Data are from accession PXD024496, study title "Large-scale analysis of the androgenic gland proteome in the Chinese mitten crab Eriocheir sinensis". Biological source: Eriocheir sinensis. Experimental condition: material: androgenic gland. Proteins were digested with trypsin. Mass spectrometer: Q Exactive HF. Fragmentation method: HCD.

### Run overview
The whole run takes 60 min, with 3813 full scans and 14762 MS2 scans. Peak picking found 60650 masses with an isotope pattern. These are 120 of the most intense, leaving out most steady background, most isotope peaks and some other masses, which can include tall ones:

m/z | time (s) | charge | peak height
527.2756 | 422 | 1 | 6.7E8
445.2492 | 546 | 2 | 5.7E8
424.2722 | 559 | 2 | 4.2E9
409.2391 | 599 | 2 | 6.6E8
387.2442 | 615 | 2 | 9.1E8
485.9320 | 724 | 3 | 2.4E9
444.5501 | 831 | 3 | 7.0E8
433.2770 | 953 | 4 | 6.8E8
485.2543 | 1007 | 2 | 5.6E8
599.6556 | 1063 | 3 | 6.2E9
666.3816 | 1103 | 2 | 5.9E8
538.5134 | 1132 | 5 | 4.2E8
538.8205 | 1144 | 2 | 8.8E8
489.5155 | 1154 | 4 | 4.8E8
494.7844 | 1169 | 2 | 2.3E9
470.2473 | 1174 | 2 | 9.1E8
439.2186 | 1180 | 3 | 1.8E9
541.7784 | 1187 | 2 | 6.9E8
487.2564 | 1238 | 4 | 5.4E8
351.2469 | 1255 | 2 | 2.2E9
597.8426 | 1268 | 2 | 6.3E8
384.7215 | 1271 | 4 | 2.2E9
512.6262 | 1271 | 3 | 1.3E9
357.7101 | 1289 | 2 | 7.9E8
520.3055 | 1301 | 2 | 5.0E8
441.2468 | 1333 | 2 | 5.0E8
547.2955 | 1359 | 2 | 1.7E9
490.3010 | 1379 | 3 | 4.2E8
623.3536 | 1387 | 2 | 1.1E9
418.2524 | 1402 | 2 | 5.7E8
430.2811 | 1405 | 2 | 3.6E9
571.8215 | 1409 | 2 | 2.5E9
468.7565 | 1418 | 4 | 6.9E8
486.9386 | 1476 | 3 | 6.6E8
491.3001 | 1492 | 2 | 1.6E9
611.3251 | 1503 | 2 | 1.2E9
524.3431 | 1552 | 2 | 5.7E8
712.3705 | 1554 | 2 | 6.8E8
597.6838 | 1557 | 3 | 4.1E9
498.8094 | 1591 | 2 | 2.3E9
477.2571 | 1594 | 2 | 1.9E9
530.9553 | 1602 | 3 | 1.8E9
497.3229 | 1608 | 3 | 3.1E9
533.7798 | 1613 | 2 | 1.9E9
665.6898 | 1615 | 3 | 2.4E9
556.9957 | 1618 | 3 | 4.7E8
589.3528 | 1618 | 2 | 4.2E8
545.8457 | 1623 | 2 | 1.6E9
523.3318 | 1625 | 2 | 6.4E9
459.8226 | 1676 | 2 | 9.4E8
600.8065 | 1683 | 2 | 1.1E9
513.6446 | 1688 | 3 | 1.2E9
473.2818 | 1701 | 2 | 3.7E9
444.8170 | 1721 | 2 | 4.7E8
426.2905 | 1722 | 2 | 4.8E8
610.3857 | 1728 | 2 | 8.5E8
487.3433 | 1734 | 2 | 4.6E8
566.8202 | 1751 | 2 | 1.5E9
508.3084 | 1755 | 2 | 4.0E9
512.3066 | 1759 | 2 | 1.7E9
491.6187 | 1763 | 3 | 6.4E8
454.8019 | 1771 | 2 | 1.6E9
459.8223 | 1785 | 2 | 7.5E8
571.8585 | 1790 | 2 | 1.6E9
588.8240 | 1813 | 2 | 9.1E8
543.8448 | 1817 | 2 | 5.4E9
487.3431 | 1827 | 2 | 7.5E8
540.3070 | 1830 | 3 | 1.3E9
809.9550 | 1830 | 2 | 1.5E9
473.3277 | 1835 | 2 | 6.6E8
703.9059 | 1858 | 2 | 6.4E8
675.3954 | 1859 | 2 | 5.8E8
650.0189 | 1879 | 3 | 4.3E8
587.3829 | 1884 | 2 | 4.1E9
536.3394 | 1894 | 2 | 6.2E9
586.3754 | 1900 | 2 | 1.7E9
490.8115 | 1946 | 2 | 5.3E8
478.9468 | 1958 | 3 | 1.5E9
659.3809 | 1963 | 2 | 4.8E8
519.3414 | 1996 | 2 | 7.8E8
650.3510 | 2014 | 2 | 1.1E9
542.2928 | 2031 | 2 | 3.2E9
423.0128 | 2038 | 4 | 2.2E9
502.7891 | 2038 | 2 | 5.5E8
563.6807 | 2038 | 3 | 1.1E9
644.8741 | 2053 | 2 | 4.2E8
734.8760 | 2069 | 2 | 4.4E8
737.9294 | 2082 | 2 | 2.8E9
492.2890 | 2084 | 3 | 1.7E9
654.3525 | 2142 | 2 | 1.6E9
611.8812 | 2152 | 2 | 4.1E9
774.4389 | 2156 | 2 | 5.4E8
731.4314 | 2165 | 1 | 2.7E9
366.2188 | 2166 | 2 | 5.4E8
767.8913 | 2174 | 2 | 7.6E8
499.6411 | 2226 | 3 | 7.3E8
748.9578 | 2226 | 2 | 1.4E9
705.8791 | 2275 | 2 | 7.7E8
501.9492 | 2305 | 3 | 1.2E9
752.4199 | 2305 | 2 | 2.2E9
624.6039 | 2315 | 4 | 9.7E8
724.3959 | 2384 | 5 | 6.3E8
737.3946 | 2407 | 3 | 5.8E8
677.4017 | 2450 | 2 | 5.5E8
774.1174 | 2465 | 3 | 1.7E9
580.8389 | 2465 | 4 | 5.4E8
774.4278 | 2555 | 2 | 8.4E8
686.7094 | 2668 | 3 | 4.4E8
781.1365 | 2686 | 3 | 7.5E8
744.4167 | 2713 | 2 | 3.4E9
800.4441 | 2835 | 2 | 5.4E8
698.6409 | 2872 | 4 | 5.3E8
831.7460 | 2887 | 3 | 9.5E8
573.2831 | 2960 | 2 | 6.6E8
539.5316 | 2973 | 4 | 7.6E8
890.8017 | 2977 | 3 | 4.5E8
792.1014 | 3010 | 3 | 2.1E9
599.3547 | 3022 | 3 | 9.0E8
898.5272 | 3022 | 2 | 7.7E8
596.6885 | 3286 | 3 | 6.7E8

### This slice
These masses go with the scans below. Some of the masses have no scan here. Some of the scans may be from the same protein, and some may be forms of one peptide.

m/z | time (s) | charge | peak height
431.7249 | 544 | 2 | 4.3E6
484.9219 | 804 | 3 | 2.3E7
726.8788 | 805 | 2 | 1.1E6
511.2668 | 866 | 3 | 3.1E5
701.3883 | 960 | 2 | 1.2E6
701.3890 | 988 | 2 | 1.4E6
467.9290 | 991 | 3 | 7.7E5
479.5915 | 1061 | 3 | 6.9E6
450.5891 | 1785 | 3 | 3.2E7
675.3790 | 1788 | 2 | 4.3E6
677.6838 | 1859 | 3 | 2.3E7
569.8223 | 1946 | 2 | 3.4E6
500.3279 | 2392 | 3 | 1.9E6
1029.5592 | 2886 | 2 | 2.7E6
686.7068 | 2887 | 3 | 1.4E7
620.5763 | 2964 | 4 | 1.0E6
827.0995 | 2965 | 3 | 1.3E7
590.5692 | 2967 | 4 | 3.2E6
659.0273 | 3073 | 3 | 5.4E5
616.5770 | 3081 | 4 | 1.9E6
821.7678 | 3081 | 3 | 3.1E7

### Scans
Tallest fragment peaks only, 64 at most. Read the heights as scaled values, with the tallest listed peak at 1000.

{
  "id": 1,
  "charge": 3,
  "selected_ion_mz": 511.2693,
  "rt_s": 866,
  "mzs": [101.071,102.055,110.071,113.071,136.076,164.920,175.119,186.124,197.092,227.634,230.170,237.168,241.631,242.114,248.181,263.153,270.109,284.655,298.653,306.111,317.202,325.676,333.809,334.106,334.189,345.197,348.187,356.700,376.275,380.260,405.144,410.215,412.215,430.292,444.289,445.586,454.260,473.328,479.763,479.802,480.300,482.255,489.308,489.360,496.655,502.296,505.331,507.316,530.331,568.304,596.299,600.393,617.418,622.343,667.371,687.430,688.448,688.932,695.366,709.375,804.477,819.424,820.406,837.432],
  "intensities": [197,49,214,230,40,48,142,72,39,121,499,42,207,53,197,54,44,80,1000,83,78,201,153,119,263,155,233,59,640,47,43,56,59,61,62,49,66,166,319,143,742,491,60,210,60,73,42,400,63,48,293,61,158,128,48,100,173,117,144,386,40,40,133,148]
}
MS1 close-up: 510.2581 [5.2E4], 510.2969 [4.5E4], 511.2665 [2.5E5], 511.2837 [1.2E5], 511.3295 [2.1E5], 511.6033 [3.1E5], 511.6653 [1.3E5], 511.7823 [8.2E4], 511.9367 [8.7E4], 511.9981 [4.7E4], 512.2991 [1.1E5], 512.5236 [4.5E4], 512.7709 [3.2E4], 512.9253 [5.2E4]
Match: [+229.1629]-DHNVQSDMK[+229.1629] (prob. 99%)
Fragment matches: 298.65 = b3 2+; 376.28 = y1; 230.17 = tag ion; 482.26 = b2; 507.32 = y2; 709.38 = y4; 596.30 = b3; 348.19 = b4 2+; 110.07 = imm(H); 241.63 = b2 2+; 101.07 = imm(Q); 345.20 = b1; 837.43 = y5; 695.37 = b4; 820.41 = y5-NH3; 622.34 = y3; 334.11 = internal SDM; 317.20 = a1; 454.26 = a2; 489.31 = y2-H2O; 412.22 = b5 2+; 410.22 = y5-H2O 2+; 667.37 = a4; 568.30 = a3; 819.42 = y5-H2O

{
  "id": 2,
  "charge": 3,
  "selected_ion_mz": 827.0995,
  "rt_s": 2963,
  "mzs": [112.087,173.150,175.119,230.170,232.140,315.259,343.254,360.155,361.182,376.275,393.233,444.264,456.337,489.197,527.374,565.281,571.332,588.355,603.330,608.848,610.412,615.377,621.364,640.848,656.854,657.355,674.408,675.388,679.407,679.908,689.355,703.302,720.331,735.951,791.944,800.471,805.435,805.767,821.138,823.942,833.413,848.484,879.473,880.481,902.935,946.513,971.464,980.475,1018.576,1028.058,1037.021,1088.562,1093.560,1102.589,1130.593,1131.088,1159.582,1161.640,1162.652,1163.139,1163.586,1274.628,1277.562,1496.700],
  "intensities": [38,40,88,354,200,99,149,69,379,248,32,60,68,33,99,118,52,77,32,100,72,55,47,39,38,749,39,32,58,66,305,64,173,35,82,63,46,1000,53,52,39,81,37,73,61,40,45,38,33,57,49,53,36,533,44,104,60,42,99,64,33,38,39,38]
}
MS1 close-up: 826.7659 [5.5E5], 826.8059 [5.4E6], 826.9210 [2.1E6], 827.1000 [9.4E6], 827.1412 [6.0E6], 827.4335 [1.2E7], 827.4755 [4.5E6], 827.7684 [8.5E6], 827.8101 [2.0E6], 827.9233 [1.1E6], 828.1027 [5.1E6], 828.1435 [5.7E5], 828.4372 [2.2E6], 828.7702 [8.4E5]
Match: [+229.1629]-ILAM[+15.9949]PYRDGN[+0.9840]GVLIPFDEGR (prob. 99%)
Fragment matches: 805.77 = precursor-CH4SO 3+; 1102.59 = y10; 361.18 = y3; 230.17 = tag ion; 689.36 = b10 2+; 232.14 = y2; 720.33 = y6; 343.25 = b1; 527.37 = b3; 315.26 = a1; 175.12 = y1; 880.48 = b14 2+; 610.41 = b4-CH4SO; 360.16 = internal PFD; 456.34 = b2; 703.30 = y6-NH3; 823.94 = b13 2+; 674.41 = b4; 833.41 = y7; 112.09 = imm(R-NH3); 1274.63 = y12; 489.20 = internal PFDE; 603.33 = b8 2+

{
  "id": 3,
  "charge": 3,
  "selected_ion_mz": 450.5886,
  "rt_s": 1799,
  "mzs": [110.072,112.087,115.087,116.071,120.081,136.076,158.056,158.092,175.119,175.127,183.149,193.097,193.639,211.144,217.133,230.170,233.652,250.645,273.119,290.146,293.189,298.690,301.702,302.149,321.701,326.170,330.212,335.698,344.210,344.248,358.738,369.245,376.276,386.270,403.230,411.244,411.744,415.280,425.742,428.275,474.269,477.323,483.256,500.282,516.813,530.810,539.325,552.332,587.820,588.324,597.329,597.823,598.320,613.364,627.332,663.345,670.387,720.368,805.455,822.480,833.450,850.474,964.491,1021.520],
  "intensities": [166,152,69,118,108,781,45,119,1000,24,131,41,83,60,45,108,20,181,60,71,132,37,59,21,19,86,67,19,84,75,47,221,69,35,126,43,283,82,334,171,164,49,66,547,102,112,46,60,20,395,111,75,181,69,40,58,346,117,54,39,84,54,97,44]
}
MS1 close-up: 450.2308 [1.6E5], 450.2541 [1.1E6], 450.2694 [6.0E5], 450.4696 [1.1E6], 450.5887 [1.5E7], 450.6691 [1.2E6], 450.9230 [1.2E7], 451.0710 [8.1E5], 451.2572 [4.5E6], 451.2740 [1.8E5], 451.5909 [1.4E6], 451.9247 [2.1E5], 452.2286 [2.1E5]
Match: [+229.1629]-RPFGYPLDR (prob. 99%)
Fragment matches: 175.12 = y1; 136.08 = imm(Y); 500.28 = y4; 588.32 = b8 2+; 670.39 = b4-NH3; 425.74 = b5 2+; 250.65 = y4 2+; 474.27 = b6 2+; 112.09 = imm(R-NH3); 183.15 = internal PL-CO; 403.23 = y3; 158.09 = y1-NH3; 720.37 = y6; 530.81 = b7 2+; 230.17 = tag ion; 120.08 = imm(F); 964.49 = y8; 326.17 = internal PLD; 344.21 = b4 2+; 833.45 = b5-NH3; 193.64 = b1 2+; 290.15 = y2; 613.36 = b3-NH3; 483.26 = y4-NH3; 211.14 = internal PL; 273.12 = y2-NH3; 663.35 = y5; 850.47 = b5; 822.48 = a5; 386.27 = b1; 302.15 = internal PFG; 233.65 = b2-NH3 2+; 335.70 = b4-NH3 2+

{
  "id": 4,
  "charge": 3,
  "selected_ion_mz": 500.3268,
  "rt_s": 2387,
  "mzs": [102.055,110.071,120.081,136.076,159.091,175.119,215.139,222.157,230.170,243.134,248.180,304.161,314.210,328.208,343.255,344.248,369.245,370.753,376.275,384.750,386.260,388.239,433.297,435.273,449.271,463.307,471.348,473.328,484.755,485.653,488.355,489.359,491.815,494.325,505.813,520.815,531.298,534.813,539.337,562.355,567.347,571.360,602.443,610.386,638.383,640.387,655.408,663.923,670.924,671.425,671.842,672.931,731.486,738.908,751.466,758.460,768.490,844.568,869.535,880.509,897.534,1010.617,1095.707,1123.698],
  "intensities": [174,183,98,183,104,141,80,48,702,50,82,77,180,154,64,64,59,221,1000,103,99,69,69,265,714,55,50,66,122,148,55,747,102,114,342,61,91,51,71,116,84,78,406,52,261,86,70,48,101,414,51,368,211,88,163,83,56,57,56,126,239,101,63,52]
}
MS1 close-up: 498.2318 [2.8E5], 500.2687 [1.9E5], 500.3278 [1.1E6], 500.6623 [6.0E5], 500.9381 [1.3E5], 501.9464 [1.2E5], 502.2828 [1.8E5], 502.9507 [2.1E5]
Match: [+229.1629]-TRAPIELIK[+229.1629] (prob. 75%)
Fragment matches: 376.28 = y1; 489.36 = y2; 449.27 = b6 2+; 230.17 = tag ion; 602.44 = y3; 505.81 = b7 2+; 638.38 = b4-NH3; 897.53 = b6; 731.49 = y4; 102.06 = imm(E); 751.47 = b5-NH3; 328.21 = b4 2+; 880.51 = b6-NH3; 562.36 = b8 2+; 494.33 = precursor-H2O 3+; 384.75 = b5 2+; 1010.62 = b7; 215.14 = internal IE-CO; 655.41 = b4; 1095.71 = a8; 844.57 = y5; 768.49 = b5; 869.54 = a6; 1123.70 = b8; 471.35 = y2-H2O; 243.13 = internal IE

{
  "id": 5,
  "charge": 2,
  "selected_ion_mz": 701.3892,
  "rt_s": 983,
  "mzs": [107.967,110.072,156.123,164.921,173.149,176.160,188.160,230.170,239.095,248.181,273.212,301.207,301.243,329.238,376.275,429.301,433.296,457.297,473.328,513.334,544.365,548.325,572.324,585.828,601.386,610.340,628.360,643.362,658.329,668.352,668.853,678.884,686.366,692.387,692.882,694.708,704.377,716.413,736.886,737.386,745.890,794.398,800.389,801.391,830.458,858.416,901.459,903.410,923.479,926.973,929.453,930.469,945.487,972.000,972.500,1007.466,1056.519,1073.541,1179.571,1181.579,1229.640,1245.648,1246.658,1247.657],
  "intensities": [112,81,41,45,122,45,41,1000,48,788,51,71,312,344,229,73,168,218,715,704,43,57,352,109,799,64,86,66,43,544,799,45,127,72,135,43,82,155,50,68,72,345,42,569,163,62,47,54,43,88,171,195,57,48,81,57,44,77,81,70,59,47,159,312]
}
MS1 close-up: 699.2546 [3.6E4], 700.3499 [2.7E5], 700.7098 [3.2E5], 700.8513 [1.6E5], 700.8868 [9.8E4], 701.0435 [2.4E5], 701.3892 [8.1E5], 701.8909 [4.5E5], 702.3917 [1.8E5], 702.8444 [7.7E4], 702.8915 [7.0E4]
Match: [+229.1629]-VQN[+0.9840]NN[+0.9840]GAPK[+229.1629] (prob. 99%)
Fragment matches: 230.17 = tag ion; 601.39 = y4; 473.33 = y2; 801.39 = b5; 668.35 = b4-H2O; 572.32 = b3; 329.24 = b1; 301.24 = a1; 376.28 = y1; 457.30 = b2; 929.45 = b7; 830.46 = y6; 716.41 = y5; 692.88 = precursor-NH3 2+; 686.37 = b4; 1073.54 = y8; 429.30 = a2; 692.39 = precursor-H2O 2+; 858.42 = b6; 945.49 = y7; 901.46 = a7; 1056.52 = y8-NH3; 544.37 = y3

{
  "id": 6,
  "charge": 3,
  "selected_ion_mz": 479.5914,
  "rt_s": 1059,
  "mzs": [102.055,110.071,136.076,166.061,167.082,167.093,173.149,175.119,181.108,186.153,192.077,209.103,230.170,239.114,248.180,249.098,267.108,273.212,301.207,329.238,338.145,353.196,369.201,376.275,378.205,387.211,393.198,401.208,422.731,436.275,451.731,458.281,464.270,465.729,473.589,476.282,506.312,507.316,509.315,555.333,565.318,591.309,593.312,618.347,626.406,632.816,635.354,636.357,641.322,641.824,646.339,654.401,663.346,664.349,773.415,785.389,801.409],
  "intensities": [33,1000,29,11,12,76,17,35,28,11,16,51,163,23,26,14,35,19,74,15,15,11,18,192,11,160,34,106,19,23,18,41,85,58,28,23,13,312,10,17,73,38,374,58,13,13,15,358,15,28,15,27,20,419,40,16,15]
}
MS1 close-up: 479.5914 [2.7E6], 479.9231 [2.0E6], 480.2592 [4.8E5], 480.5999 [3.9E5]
Match: [+229.1629]-AYEAHEMK[+229.1629] (prob. 99%)
Fragment matches: 110.07 = imm(H); 664.35 = b4; 593.31 = b3; 636.36 = y3; 507.32 = y2; 376.28 = y1; 230.17 = tag ion; 387.21 = y4 2+; 401.21 = b5 2+; 464.27 = b2; 301.21 = b1; 565.32 = a3; 465.73 = b6 2+; 618.35 = y3-H2O; 209.10 = internal AH; 773.42 = y4; 267.11 = internal HE; 102.06 = imm(E); 136.08 = imm(Y); 181.11 = internal AH-CO; 473.59 = precursor-H2O 3+; 239.11 = internal HE-CO; 436.28 = a2; 422.73 = y5 2+; 273.21 = a1; 646.34 = b4-H2O; 338.15 = internal EAH; 801.41 = b5; 249.10 = internal HE-H2O; 378.21 = y4-H2O 2+

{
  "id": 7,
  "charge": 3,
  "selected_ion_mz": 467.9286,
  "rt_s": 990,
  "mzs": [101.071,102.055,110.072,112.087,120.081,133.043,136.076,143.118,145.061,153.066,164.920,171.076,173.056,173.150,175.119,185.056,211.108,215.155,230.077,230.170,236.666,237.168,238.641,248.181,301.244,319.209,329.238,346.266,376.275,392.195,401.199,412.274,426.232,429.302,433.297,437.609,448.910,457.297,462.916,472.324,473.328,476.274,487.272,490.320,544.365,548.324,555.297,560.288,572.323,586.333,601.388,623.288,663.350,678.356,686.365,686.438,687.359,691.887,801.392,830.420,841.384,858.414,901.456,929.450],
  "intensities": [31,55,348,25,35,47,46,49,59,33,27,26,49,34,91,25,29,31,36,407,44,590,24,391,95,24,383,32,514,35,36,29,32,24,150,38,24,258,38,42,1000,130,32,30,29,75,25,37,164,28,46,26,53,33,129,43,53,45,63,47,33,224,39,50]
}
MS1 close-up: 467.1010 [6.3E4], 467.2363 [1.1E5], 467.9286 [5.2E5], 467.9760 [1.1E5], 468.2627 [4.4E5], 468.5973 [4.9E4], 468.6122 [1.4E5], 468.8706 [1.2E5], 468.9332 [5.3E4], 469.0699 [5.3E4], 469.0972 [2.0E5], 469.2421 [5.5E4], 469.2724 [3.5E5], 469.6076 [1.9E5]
The same neutral mass as scan 5, at another charge and at about the same time. Recurring here: scan 5's b4, b5, b6, b7, y1, y2, y3 and y4.
Match: [+229.1629]-VQN[+0.9840]NN[+0.9840]GAPK[+229.1629] (prob. 95%)
Fragment matches: 473.33 = y2; 237.17 = y2 2+; 376.28 = y1; 230.17 = tag ion; 329.24 = b1; 457.30 = b2; 858.41 = b6; 572.32 = b3; 686.37 = b4; 301.24 = a1; 801.39 = b5; 145.06 = internal N[+0.9840]G-CO; 929.45 = b7; 173.06 = internal N[+0.9840]G; 830.42 = a6; 601.39 = y4; 901.46 = a7; 230.08 = internal N[+0.9840]N; 841.38 = b6-NH3; 101.07 = imm(Q); 544.37 = y3; 555.30 = b3-NH3; 429.30 = a2

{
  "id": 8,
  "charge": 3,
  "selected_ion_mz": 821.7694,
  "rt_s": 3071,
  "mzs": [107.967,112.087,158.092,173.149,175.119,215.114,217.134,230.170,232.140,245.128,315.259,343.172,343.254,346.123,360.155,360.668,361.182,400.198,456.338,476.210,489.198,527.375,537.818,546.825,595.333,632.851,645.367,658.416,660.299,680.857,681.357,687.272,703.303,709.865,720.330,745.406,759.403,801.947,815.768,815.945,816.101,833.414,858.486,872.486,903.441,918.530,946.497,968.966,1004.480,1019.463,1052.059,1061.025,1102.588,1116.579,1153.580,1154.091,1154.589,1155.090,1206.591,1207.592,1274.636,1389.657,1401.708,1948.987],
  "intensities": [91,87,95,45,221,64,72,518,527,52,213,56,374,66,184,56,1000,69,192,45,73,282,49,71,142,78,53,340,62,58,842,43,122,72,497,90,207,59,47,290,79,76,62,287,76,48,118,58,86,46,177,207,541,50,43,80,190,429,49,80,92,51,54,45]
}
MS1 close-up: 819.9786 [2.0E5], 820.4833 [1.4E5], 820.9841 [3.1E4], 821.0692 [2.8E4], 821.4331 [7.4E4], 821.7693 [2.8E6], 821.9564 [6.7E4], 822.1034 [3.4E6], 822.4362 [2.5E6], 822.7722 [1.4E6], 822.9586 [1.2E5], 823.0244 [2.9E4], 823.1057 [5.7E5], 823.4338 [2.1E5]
Compared with scan 2, this peptide measures about 15.99 Da lighter. Recurring here: that scan's b3, y1, y2, y3, y6, y7, y10 and y12. Moved by the same mass, divided by the ion's charge: that scan's b4 to 658.42, b8 2+ to 595.33, b10 2+ to 681.36, b13 2+ to 815.95, b14 2+ to 872.49.
Match: [+229.1629]-ILAMPYRDGN[+0.9840]GVLIPFDEGR (prob. 98%)
Fragment matches: 361.18 = y3; 681.36 = b10 2+; 1102.59 = y10; 232.14 = y2; 230.17 = tag ion; 720.33 = y6; 343.25 = b1; 658.42 = b4; 815.95 = b13 2+; 872.49 = b14 2+; 527.38 = b3; 175.12 = y1; 315.26 = a1; 1061.03 = y19 2+; 759.40 = b12 2+; 456.34 = b2; 360.16 = internal PFD; 1052.06 = b17 2+; 595.33 = b8 2+; 703.30 = y6-NH3; 946.50 = y8; 158.09 = y1-NH3; 1274.64 = y12; 112.09 = imm(R-NH3); 1004.48 = y18 2+; 816.10 = precursor-H2O 3+ isotope; 903.44 = y16 2+; 833.41 = y7; 489.20 = internal PFDE; 217.13 = internal PF-CO; 709.87 = b11 2+; 215.11 = y2-NH3; 968.97 = y17 2+; 360.67 = y6 2+; 343.17 = y3-H2O; 1401.71 = b11-NH3; 245.13 = internal PF; 1389.66 = y13; 1116.58 = b18 2+; 537.82 = b7 2+; 918.53 = b6; 815.77 = precursor-H2O 3+; 476.21 = y4

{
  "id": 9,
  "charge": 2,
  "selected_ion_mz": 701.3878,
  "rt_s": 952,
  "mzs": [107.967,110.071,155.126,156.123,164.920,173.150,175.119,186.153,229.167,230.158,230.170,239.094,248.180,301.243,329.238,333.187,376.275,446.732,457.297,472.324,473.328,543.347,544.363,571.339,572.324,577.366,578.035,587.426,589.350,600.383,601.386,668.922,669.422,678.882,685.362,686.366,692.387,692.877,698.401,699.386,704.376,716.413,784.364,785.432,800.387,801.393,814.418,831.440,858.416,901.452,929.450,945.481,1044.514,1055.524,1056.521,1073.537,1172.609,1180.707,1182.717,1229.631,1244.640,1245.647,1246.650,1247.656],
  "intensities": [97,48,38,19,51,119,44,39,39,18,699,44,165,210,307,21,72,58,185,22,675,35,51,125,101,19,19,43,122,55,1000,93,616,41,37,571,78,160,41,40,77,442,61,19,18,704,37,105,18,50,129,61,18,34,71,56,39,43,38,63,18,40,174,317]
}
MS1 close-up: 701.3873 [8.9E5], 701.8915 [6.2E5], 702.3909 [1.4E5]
Same precursor as scan 5. A modification may sit on another residue here, which would move the fragments between the two sites. The peaks in common include scan 5's b7, y1, y2, y3, y4, y5, y7 and y8.
Match: [+229.1629]-VQNN[+0.9840]N[+0.9840]GAPK[+229.1629] (prob. 99%)
Fragment matches: 601.39 = y4; 801.39 = b5; 230.17 = tag ion; 473.33 = y2; 686.37 = b4; 716.41 = y5; 329.24 = b1; 301.24 = a1; 457.30 = b2; 692.88 = precursor-NH3 2+; 929.45 = b7; 571.34 = b3; 831.44 = y6; 692.39 = precursor-H2O 2+; 376.28 = y1; 1056.52 = y8-NH3; 945.48 = y7; 784.36 = b5-NH3; 1073.54 = y8; 544.36 = y3; 901.45 = a7; 699.39 = y5-NH3; 814.42 = y6-NH3; 543.35 = a3; 858.42 = b6

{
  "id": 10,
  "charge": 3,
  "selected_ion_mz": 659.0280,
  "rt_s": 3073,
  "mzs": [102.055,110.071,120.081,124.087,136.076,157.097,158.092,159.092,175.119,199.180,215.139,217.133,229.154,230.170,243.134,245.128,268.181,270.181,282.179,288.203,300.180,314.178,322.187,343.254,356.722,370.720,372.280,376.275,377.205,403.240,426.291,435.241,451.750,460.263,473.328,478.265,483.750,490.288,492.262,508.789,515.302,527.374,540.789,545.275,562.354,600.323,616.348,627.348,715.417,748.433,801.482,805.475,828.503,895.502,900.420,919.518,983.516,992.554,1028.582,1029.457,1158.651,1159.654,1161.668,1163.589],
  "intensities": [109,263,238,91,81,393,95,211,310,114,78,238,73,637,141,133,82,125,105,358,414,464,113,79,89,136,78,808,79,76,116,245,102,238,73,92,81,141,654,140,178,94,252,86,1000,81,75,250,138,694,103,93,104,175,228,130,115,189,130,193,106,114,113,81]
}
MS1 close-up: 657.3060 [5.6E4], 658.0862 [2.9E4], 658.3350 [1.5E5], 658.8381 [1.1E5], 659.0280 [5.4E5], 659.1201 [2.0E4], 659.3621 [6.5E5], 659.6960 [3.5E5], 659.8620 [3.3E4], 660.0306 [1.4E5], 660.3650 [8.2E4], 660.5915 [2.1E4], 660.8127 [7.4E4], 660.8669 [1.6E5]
Match: [+229.1629]-M[+15.9949]IHLENPFWWK[+229.1629] (prob. 99%)
Fragment matches: 562.35 = y2; 376.28 = y1; 748.43 = y3; 492.26 = b6 2+; 230.17 = tag ion; 314.18 = b3 2+; 110.07 = imm(H); 540.79 = b7 2+; 627.35 = b3; 435.24 = b5 2+; 120.08 = imm(F); 217.13 = internal PF-CO; 159.09 = imm(W); 992.55 = y5; 895.50 = y4; 243.13 = internal LE; 490.29 = b2; 370.72 = b4 2+; 245.13 = internal PF; 919.52 = b6-CH4SO; 426.29 = b2-CH4SO; 983.52 = b6; 102.06 = imm(E); 805.48 = b5-CH4SO; 483.75 = b6-NH3 2+; 377.21 = b1; 215.14 = internal LE-CO

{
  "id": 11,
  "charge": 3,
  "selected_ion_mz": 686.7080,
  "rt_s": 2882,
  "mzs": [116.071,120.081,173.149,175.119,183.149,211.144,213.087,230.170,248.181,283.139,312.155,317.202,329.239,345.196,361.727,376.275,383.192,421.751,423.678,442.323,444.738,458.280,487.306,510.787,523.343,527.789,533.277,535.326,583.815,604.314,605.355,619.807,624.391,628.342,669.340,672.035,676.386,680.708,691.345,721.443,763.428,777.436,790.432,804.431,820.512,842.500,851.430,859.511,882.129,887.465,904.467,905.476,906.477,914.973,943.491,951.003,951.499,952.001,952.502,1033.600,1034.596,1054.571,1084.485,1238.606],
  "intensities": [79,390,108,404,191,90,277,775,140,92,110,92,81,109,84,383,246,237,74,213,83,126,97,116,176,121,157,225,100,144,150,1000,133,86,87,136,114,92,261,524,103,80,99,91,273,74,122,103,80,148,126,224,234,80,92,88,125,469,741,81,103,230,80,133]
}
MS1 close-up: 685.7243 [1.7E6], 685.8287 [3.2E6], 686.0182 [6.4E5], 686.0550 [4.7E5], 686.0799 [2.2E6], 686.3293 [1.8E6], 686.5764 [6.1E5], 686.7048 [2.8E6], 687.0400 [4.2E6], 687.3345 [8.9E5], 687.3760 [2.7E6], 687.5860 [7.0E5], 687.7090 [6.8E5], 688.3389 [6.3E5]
Match: [+229.1629]-SSEASITVPDVPTFK[+229.1629], carrying a sodium ion in place of a proton (+21.982 Da) at an undetermined site (prob. 90%)
Fragment matches: 230.17 = tag ion; 721.44 = y4; 120.08 = imm(F); 376.28 = y1; 820.51 = y5; 691.35 = b5; 906.48 = b7 isotope; 1054.57 = y7; 905.48 = b7; 523.34 = y2; 533.28 = b3; 887.47 = b7-H2O; 604.31 = b4; 1238.61 = b10; 624.39 = y3; 527.79 = y7 2+; 763.43 = y12 2+; 680.71 = precursor-H2O 3+; 317.20 = b1; 804.43 = b6

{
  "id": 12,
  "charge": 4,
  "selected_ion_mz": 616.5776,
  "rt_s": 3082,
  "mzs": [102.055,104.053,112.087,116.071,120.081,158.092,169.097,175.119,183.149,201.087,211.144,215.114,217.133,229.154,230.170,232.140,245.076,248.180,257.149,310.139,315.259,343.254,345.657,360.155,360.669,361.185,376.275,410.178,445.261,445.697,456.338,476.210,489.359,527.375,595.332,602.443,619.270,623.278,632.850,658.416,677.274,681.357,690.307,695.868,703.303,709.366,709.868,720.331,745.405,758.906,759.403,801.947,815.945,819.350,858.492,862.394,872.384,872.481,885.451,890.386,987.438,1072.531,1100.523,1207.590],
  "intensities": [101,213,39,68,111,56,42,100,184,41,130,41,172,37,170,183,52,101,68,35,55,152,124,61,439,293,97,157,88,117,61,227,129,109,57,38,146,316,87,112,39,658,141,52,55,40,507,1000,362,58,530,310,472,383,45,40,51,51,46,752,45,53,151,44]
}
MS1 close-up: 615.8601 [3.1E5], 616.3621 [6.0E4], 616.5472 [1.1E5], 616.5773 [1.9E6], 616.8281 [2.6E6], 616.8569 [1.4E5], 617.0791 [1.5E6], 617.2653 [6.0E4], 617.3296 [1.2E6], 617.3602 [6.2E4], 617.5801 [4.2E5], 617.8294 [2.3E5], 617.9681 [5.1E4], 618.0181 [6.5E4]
Same neutral mass as scan 8, in a different charge state and at about the same time. The peaks in common include that scan's b13 2+, b14 2+, y1, y2, y3, y4, y6 and y6 2+.
Match: [+229.1629]-ILAMPYRDGN[+0.9840]GVLIPFDEGR (prob. 95%)
Fragment matches: 720.33 = y6; 681.36 = b10 2+; 759.40 = b12 2+; 709.87 = b11 2+; 815.95 = b13 2+; 360.67 = y6 2+; 623.28 = y5; 361.19 = y3; 476.21 = y4; 104.05 = imm(M); 183.15 = internal IP-CO; 232.14 = y2; 230.17 = tag ion; 343.25 = b1; 211.14 = internal IP; 658.42 = b4; 120.08 = imm(F); 527.38 = b3; 102.06 = imm(E); 175.12 = y1; 360.16 = internal PFD; 456.34 = b2; 595.33 = b8 2+; 158.09 = y1-NH3; 703.30 = y6-NH3; 315.26 = a1; 245.08 = internal DE; 872.48 = b14 2+; 215.11 = y2-NH3; 112.09 = imm(R-NH3)

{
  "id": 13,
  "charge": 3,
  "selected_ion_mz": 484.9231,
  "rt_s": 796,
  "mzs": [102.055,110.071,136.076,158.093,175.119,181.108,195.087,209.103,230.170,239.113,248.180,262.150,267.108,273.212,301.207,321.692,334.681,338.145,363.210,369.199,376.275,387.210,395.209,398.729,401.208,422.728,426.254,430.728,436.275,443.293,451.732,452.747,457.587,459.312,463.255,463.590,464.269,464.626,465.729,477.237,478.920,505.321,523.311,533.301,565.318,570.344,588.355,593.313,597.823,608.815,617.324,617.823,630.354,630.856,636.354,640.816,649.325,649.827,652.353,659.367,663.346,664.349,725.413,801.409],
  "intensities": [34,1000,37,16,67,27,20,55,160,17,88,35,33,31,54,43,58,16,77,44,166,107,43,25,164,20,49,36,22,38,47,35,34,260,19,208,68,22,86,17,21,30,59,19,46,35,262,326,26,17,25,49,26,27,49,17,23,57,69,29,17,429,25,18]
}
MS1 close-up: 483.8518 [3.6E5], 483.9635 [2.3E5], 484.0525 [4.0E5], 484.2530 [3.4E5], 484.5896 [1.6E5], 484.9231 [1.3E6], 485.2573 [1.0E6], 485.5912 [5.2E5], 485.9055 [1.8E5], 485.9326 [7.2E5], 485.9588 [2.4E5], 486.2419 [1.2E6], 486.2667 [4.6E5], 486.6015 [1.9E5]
Against scan 6, this peptide measures about 16.00 Da heavier. The peaks in common include scan 6's b1, b2, b3, b4, b5, b5 2+, b6 2+ and y1. Shifted by that mass, divided by the ion's charge: scan 6's y2 to 523.31, y3 to 652.35, y4 2+ to 395.21, y5 2+ to 430.73.
Match: [+229.1629]-AYEAHEM[+15.9949]K[+229.1629] (prob. 99%)
Fragment matches: 110.07 = imm(H); 664.35 = b4; 593.31 = b3; 588.36 = y3-CH4SO; 459.31 = y2-CH4SO; 463.59 = precursor-CH4SO 3+; 376.28 = y1; 401.21 = b5 2+; 230.17 = tag ion; 465.73 = b6 2+; 363.21 = y4-CH4SO 2+; 652.35 = y3; 464.27 = b2; 523.31 = y2; 209.10 = internal AH; 301.21 = b1; 636.35 = a4; 565.32 = a3; 395.21 = y4 2+; 136.08 = imm(Y); 430.73 = y5 2+; 102.06 = imm(E); 267.11 = internal HE; 273.21 = a1; 181.11 = internal AH-CO; 398.73 = y5-CH4SO 2+; 725.41 = y4-CH4SO; 436.28 = a2; 478.92 = precursor-H2O 3+; 801.41 = b5; 239.11 = internal HE-CO; 338.15 = internal EAH

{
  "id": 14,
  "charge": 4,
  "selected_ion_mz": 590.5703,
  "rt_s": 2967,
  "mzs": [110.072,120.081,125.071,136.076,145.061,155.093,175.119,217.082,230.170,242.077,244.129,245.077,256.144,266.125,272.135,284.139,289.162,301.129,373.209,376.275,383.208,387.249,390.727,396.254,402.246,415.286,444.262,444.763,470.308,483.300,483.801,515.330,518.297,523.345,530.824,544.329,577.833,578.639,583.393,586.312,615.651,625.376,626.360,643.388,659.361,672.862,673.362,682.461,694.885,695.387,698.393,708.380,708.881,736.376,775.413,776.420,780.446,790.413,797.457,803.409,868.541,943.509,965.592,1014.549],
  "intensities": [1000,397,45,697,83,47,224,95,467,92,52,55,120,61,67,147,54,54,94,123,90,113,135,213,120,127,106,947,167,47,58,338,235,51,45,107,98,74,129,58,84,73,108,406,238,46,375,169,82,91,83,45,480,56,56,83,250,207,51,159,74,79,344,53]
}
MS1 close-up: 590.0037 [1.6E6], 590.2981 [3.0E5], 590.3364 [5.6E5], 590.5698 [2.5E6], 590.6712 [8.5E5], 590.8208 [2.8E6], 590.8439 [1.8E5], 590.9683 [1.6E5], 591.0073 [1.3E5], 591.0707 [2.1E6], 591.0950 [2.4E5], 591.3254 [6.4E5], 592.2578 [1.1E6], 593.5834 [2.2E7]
Match: [+229.1629]-K[+229.1629]GEN[+0.9840]FFYAYHQLLNR (prob. 99%)
Fragment matches: 110.07 = imm(H); 444.76 = b4 2+; 136.08 = imm(Y); 708.88 = b8 2+; 230.17 = tag ion; 643.39 = y5; 120.08 = imm(F); 673.36 = b7 2+; 515.33 = y4; 780.45 = y6; 518.30 = b5 2+; 175.12 = y1; 790.41 = b9 2+; 390.73 = y6 2+; 402.25 = y3; 387.25 = b3 2+; 626.36 = y5-NH3; 217.08 = internal EN[+0.9840]-CO; 615.65 = b11 3+; 943.51 = y7; 272.14 = y2-NH3; 266.13 = internal HQ; 586.31 = precursor-NH3 4+; 736.38 = y11 2+; 245.08 = internal EN[+0.9840]; 301.13 = internal YH; 289.16 = y2; 1014.55 = y8

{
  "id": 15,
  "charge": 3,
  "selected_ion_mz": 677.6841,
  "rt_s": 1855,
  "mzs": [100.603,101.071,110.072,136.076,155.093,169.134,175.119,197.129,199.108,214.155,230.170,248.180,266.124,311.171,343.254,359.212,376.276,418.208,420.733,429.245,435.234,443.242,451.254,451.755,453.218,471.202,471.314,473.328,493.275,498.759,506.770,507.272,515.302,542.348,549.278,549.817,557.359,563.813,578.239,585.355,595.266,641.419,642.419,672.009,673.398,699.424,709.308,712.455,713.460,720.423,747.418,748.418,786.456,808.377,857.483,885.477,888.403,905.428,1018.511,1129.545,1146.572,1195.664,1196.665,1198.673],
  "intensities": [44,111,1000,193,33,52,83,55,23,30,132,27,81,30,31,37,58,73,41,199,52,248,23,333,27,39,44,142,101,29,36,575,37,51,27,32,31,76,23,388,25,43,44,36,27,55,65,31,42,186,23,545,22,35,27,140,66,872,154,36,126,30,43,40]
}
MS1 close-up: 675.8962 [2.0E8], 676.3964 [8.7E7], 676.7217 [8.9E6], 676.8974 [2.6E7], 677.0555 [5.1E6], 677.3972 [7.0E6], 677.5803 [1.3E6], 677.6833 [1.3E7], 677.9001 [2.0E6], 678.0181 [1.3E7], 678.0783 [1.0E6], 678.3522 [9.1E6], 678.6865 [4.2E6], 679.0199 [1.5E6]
Match: [+229.1629]-LGANYHQIPVNC[+57.0215]PYR (prob. 99%)
Fragment matches: 110.07 = imm(H); 905.43 = y7; 507.27 = b7 2+; 748.42 = b5; 585.36 = b4; 443.24 = b6 2+; 136.08 = imm(Y); 720.42 = a5; 1018.51 = y8; 885.48 = b6; 230.17 = tag ion; 1146.57 = y9; 101.07 = imm(Q); 175.12 = y1; 266.12 = internal HQ; 563.81 = b8 2+; 418.21 = y3-NH3; 888.40 = y7-NH3; 709.31 = y5; 197.13 = internal PV; 435.23 = y3; 169.13 = internal PV-CO; 471.31 = b3; 471.20 = internal PVNC[+57.0215]; 1129.55 = y9-NH3; 672.01 = precursor-NH3 3+; 808.38 = y6; 557.36 = a4; 343.25 = b1; 311.17 = internal PVN; 498.76 = b7-NH3 2+; 453.22 = y7 2+; 857.48 = a6; 595.27 = y4; 578.24 = y4-NH3

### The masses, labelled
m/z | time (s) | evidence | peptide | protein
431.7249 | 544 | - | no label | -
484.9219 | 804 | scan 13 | [+229.1629]-AYEAHEM[+15.9949]K[+229.1629] | Cryptocyanin (A0A0A6ZD98)
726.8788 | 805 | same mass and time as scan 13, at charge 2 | [+229.1629]-AYEAHEM[+15.9949]K[+229.1629] | Cryptocyanin (A0A0A6ZD98)
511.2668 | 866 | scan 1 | [+229.1629]-DHNVQSDMK[+229.1629] | HSP70
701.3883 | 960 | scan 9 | [+229.1629]-VQNN[+0.9840]N[+0.9840]GAPK[+229.1629] | Cryptocyanin (A0A0A6ZD98)
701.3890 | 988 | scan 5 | [+229.1629]-VQN[+0.9840]NN[+0.9840]GAPK[+229.1629] | Cryptocyanin (A0A0A6ZD98)
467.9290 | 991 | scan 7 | [+229.1629]-VQN[+0.9840]NN[+0.9840]GAPK[+229.1629] | Cryptocyanin (A0A0A6ZD98)
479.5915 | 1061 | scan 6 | [+229.1629]-AYEAHEMK[+229.1629] | Cryptocyanin (A0A0A6ZD98)
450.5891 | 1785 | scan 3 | [+229.1629]-RPFGYPLDR | Cryptocyanin (A0A0A6ZD98)
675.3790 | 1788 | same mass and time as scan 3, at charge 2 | [+229.1629]-RPFGYPLDR | Cryptocyanin (A0A0A6ZD98)
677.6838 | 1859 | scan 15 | [+229.1629]-LGANYHQIPVNC[+57.0215]PYR | Catalase (I6LKQ4)
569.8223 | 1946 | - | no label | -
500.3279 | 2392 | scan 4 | [+229.1629]-TRAPIELIK[+229.1629] (uncertain) | -
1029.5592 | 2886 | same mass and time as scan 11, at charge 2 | [+229.1629]-SSEASITVPDVPTFK[+229.1629] plus a sodium ion in place of a proton (+21.982 Da), site not determined | Cryptocyanin (A0A0A6ZD98)
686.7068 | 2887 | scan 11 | [+229.1629]-SSEASITVPDVPTFK[+229.1629] and a sodium ion in place of a proton (+21.982 Da), position not fixed by the fragments | Cryptocyanin (A0A0A6ZD98)
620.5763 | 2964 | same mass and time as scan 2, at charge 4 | [+229.1629]-ILAM[+15.9949]PYRDGN[+0.9840]GVLIPFDEGR | Cryptocyanin (A0A0A6ZD98)
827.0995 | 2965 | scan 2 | [+229.1629]-ILAM[+15.9949]PYRDGN[+0.9840]GVLIPFDEGR | Cryptocyanin (A0A0A6ZD98)
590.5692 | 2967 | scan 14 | [+229.1629]-K[+229.1629]GEN[+0.9840]FFYAYHQLLNR | Cryptocyanin (A0A0A6ZD98)
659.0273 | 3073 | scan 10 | [+229.1629]-M[+15.9949]IHLENPFWWK[+229.1629] | Cryptocyanin (A0A0A6ZD98)
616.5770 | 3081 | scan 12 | [+229.1629]-ILAMPYRDGN[+0.9840]GVLIPFDEGR | Cryptocyanin (A0A0A6ZD98)
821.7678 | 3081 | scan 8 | [+229.1629]-ILAMPYRDGN[+0.9840]GVLIPFDEGR | Cryptocyanin (A0A0A6ZD98)

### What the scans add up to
- Scans 2, 3, 5, 6, 7, 8, 9, 10, 11, 12, 13 and 14: 7 peptides of Cryptocyanin (A0A0A6ZD98, Eriocheir sinensis). These scans cover residues 178-185, 221-231, 241-255, 492-500, 506-525, 549-563 and 637-645 of its 678 residues.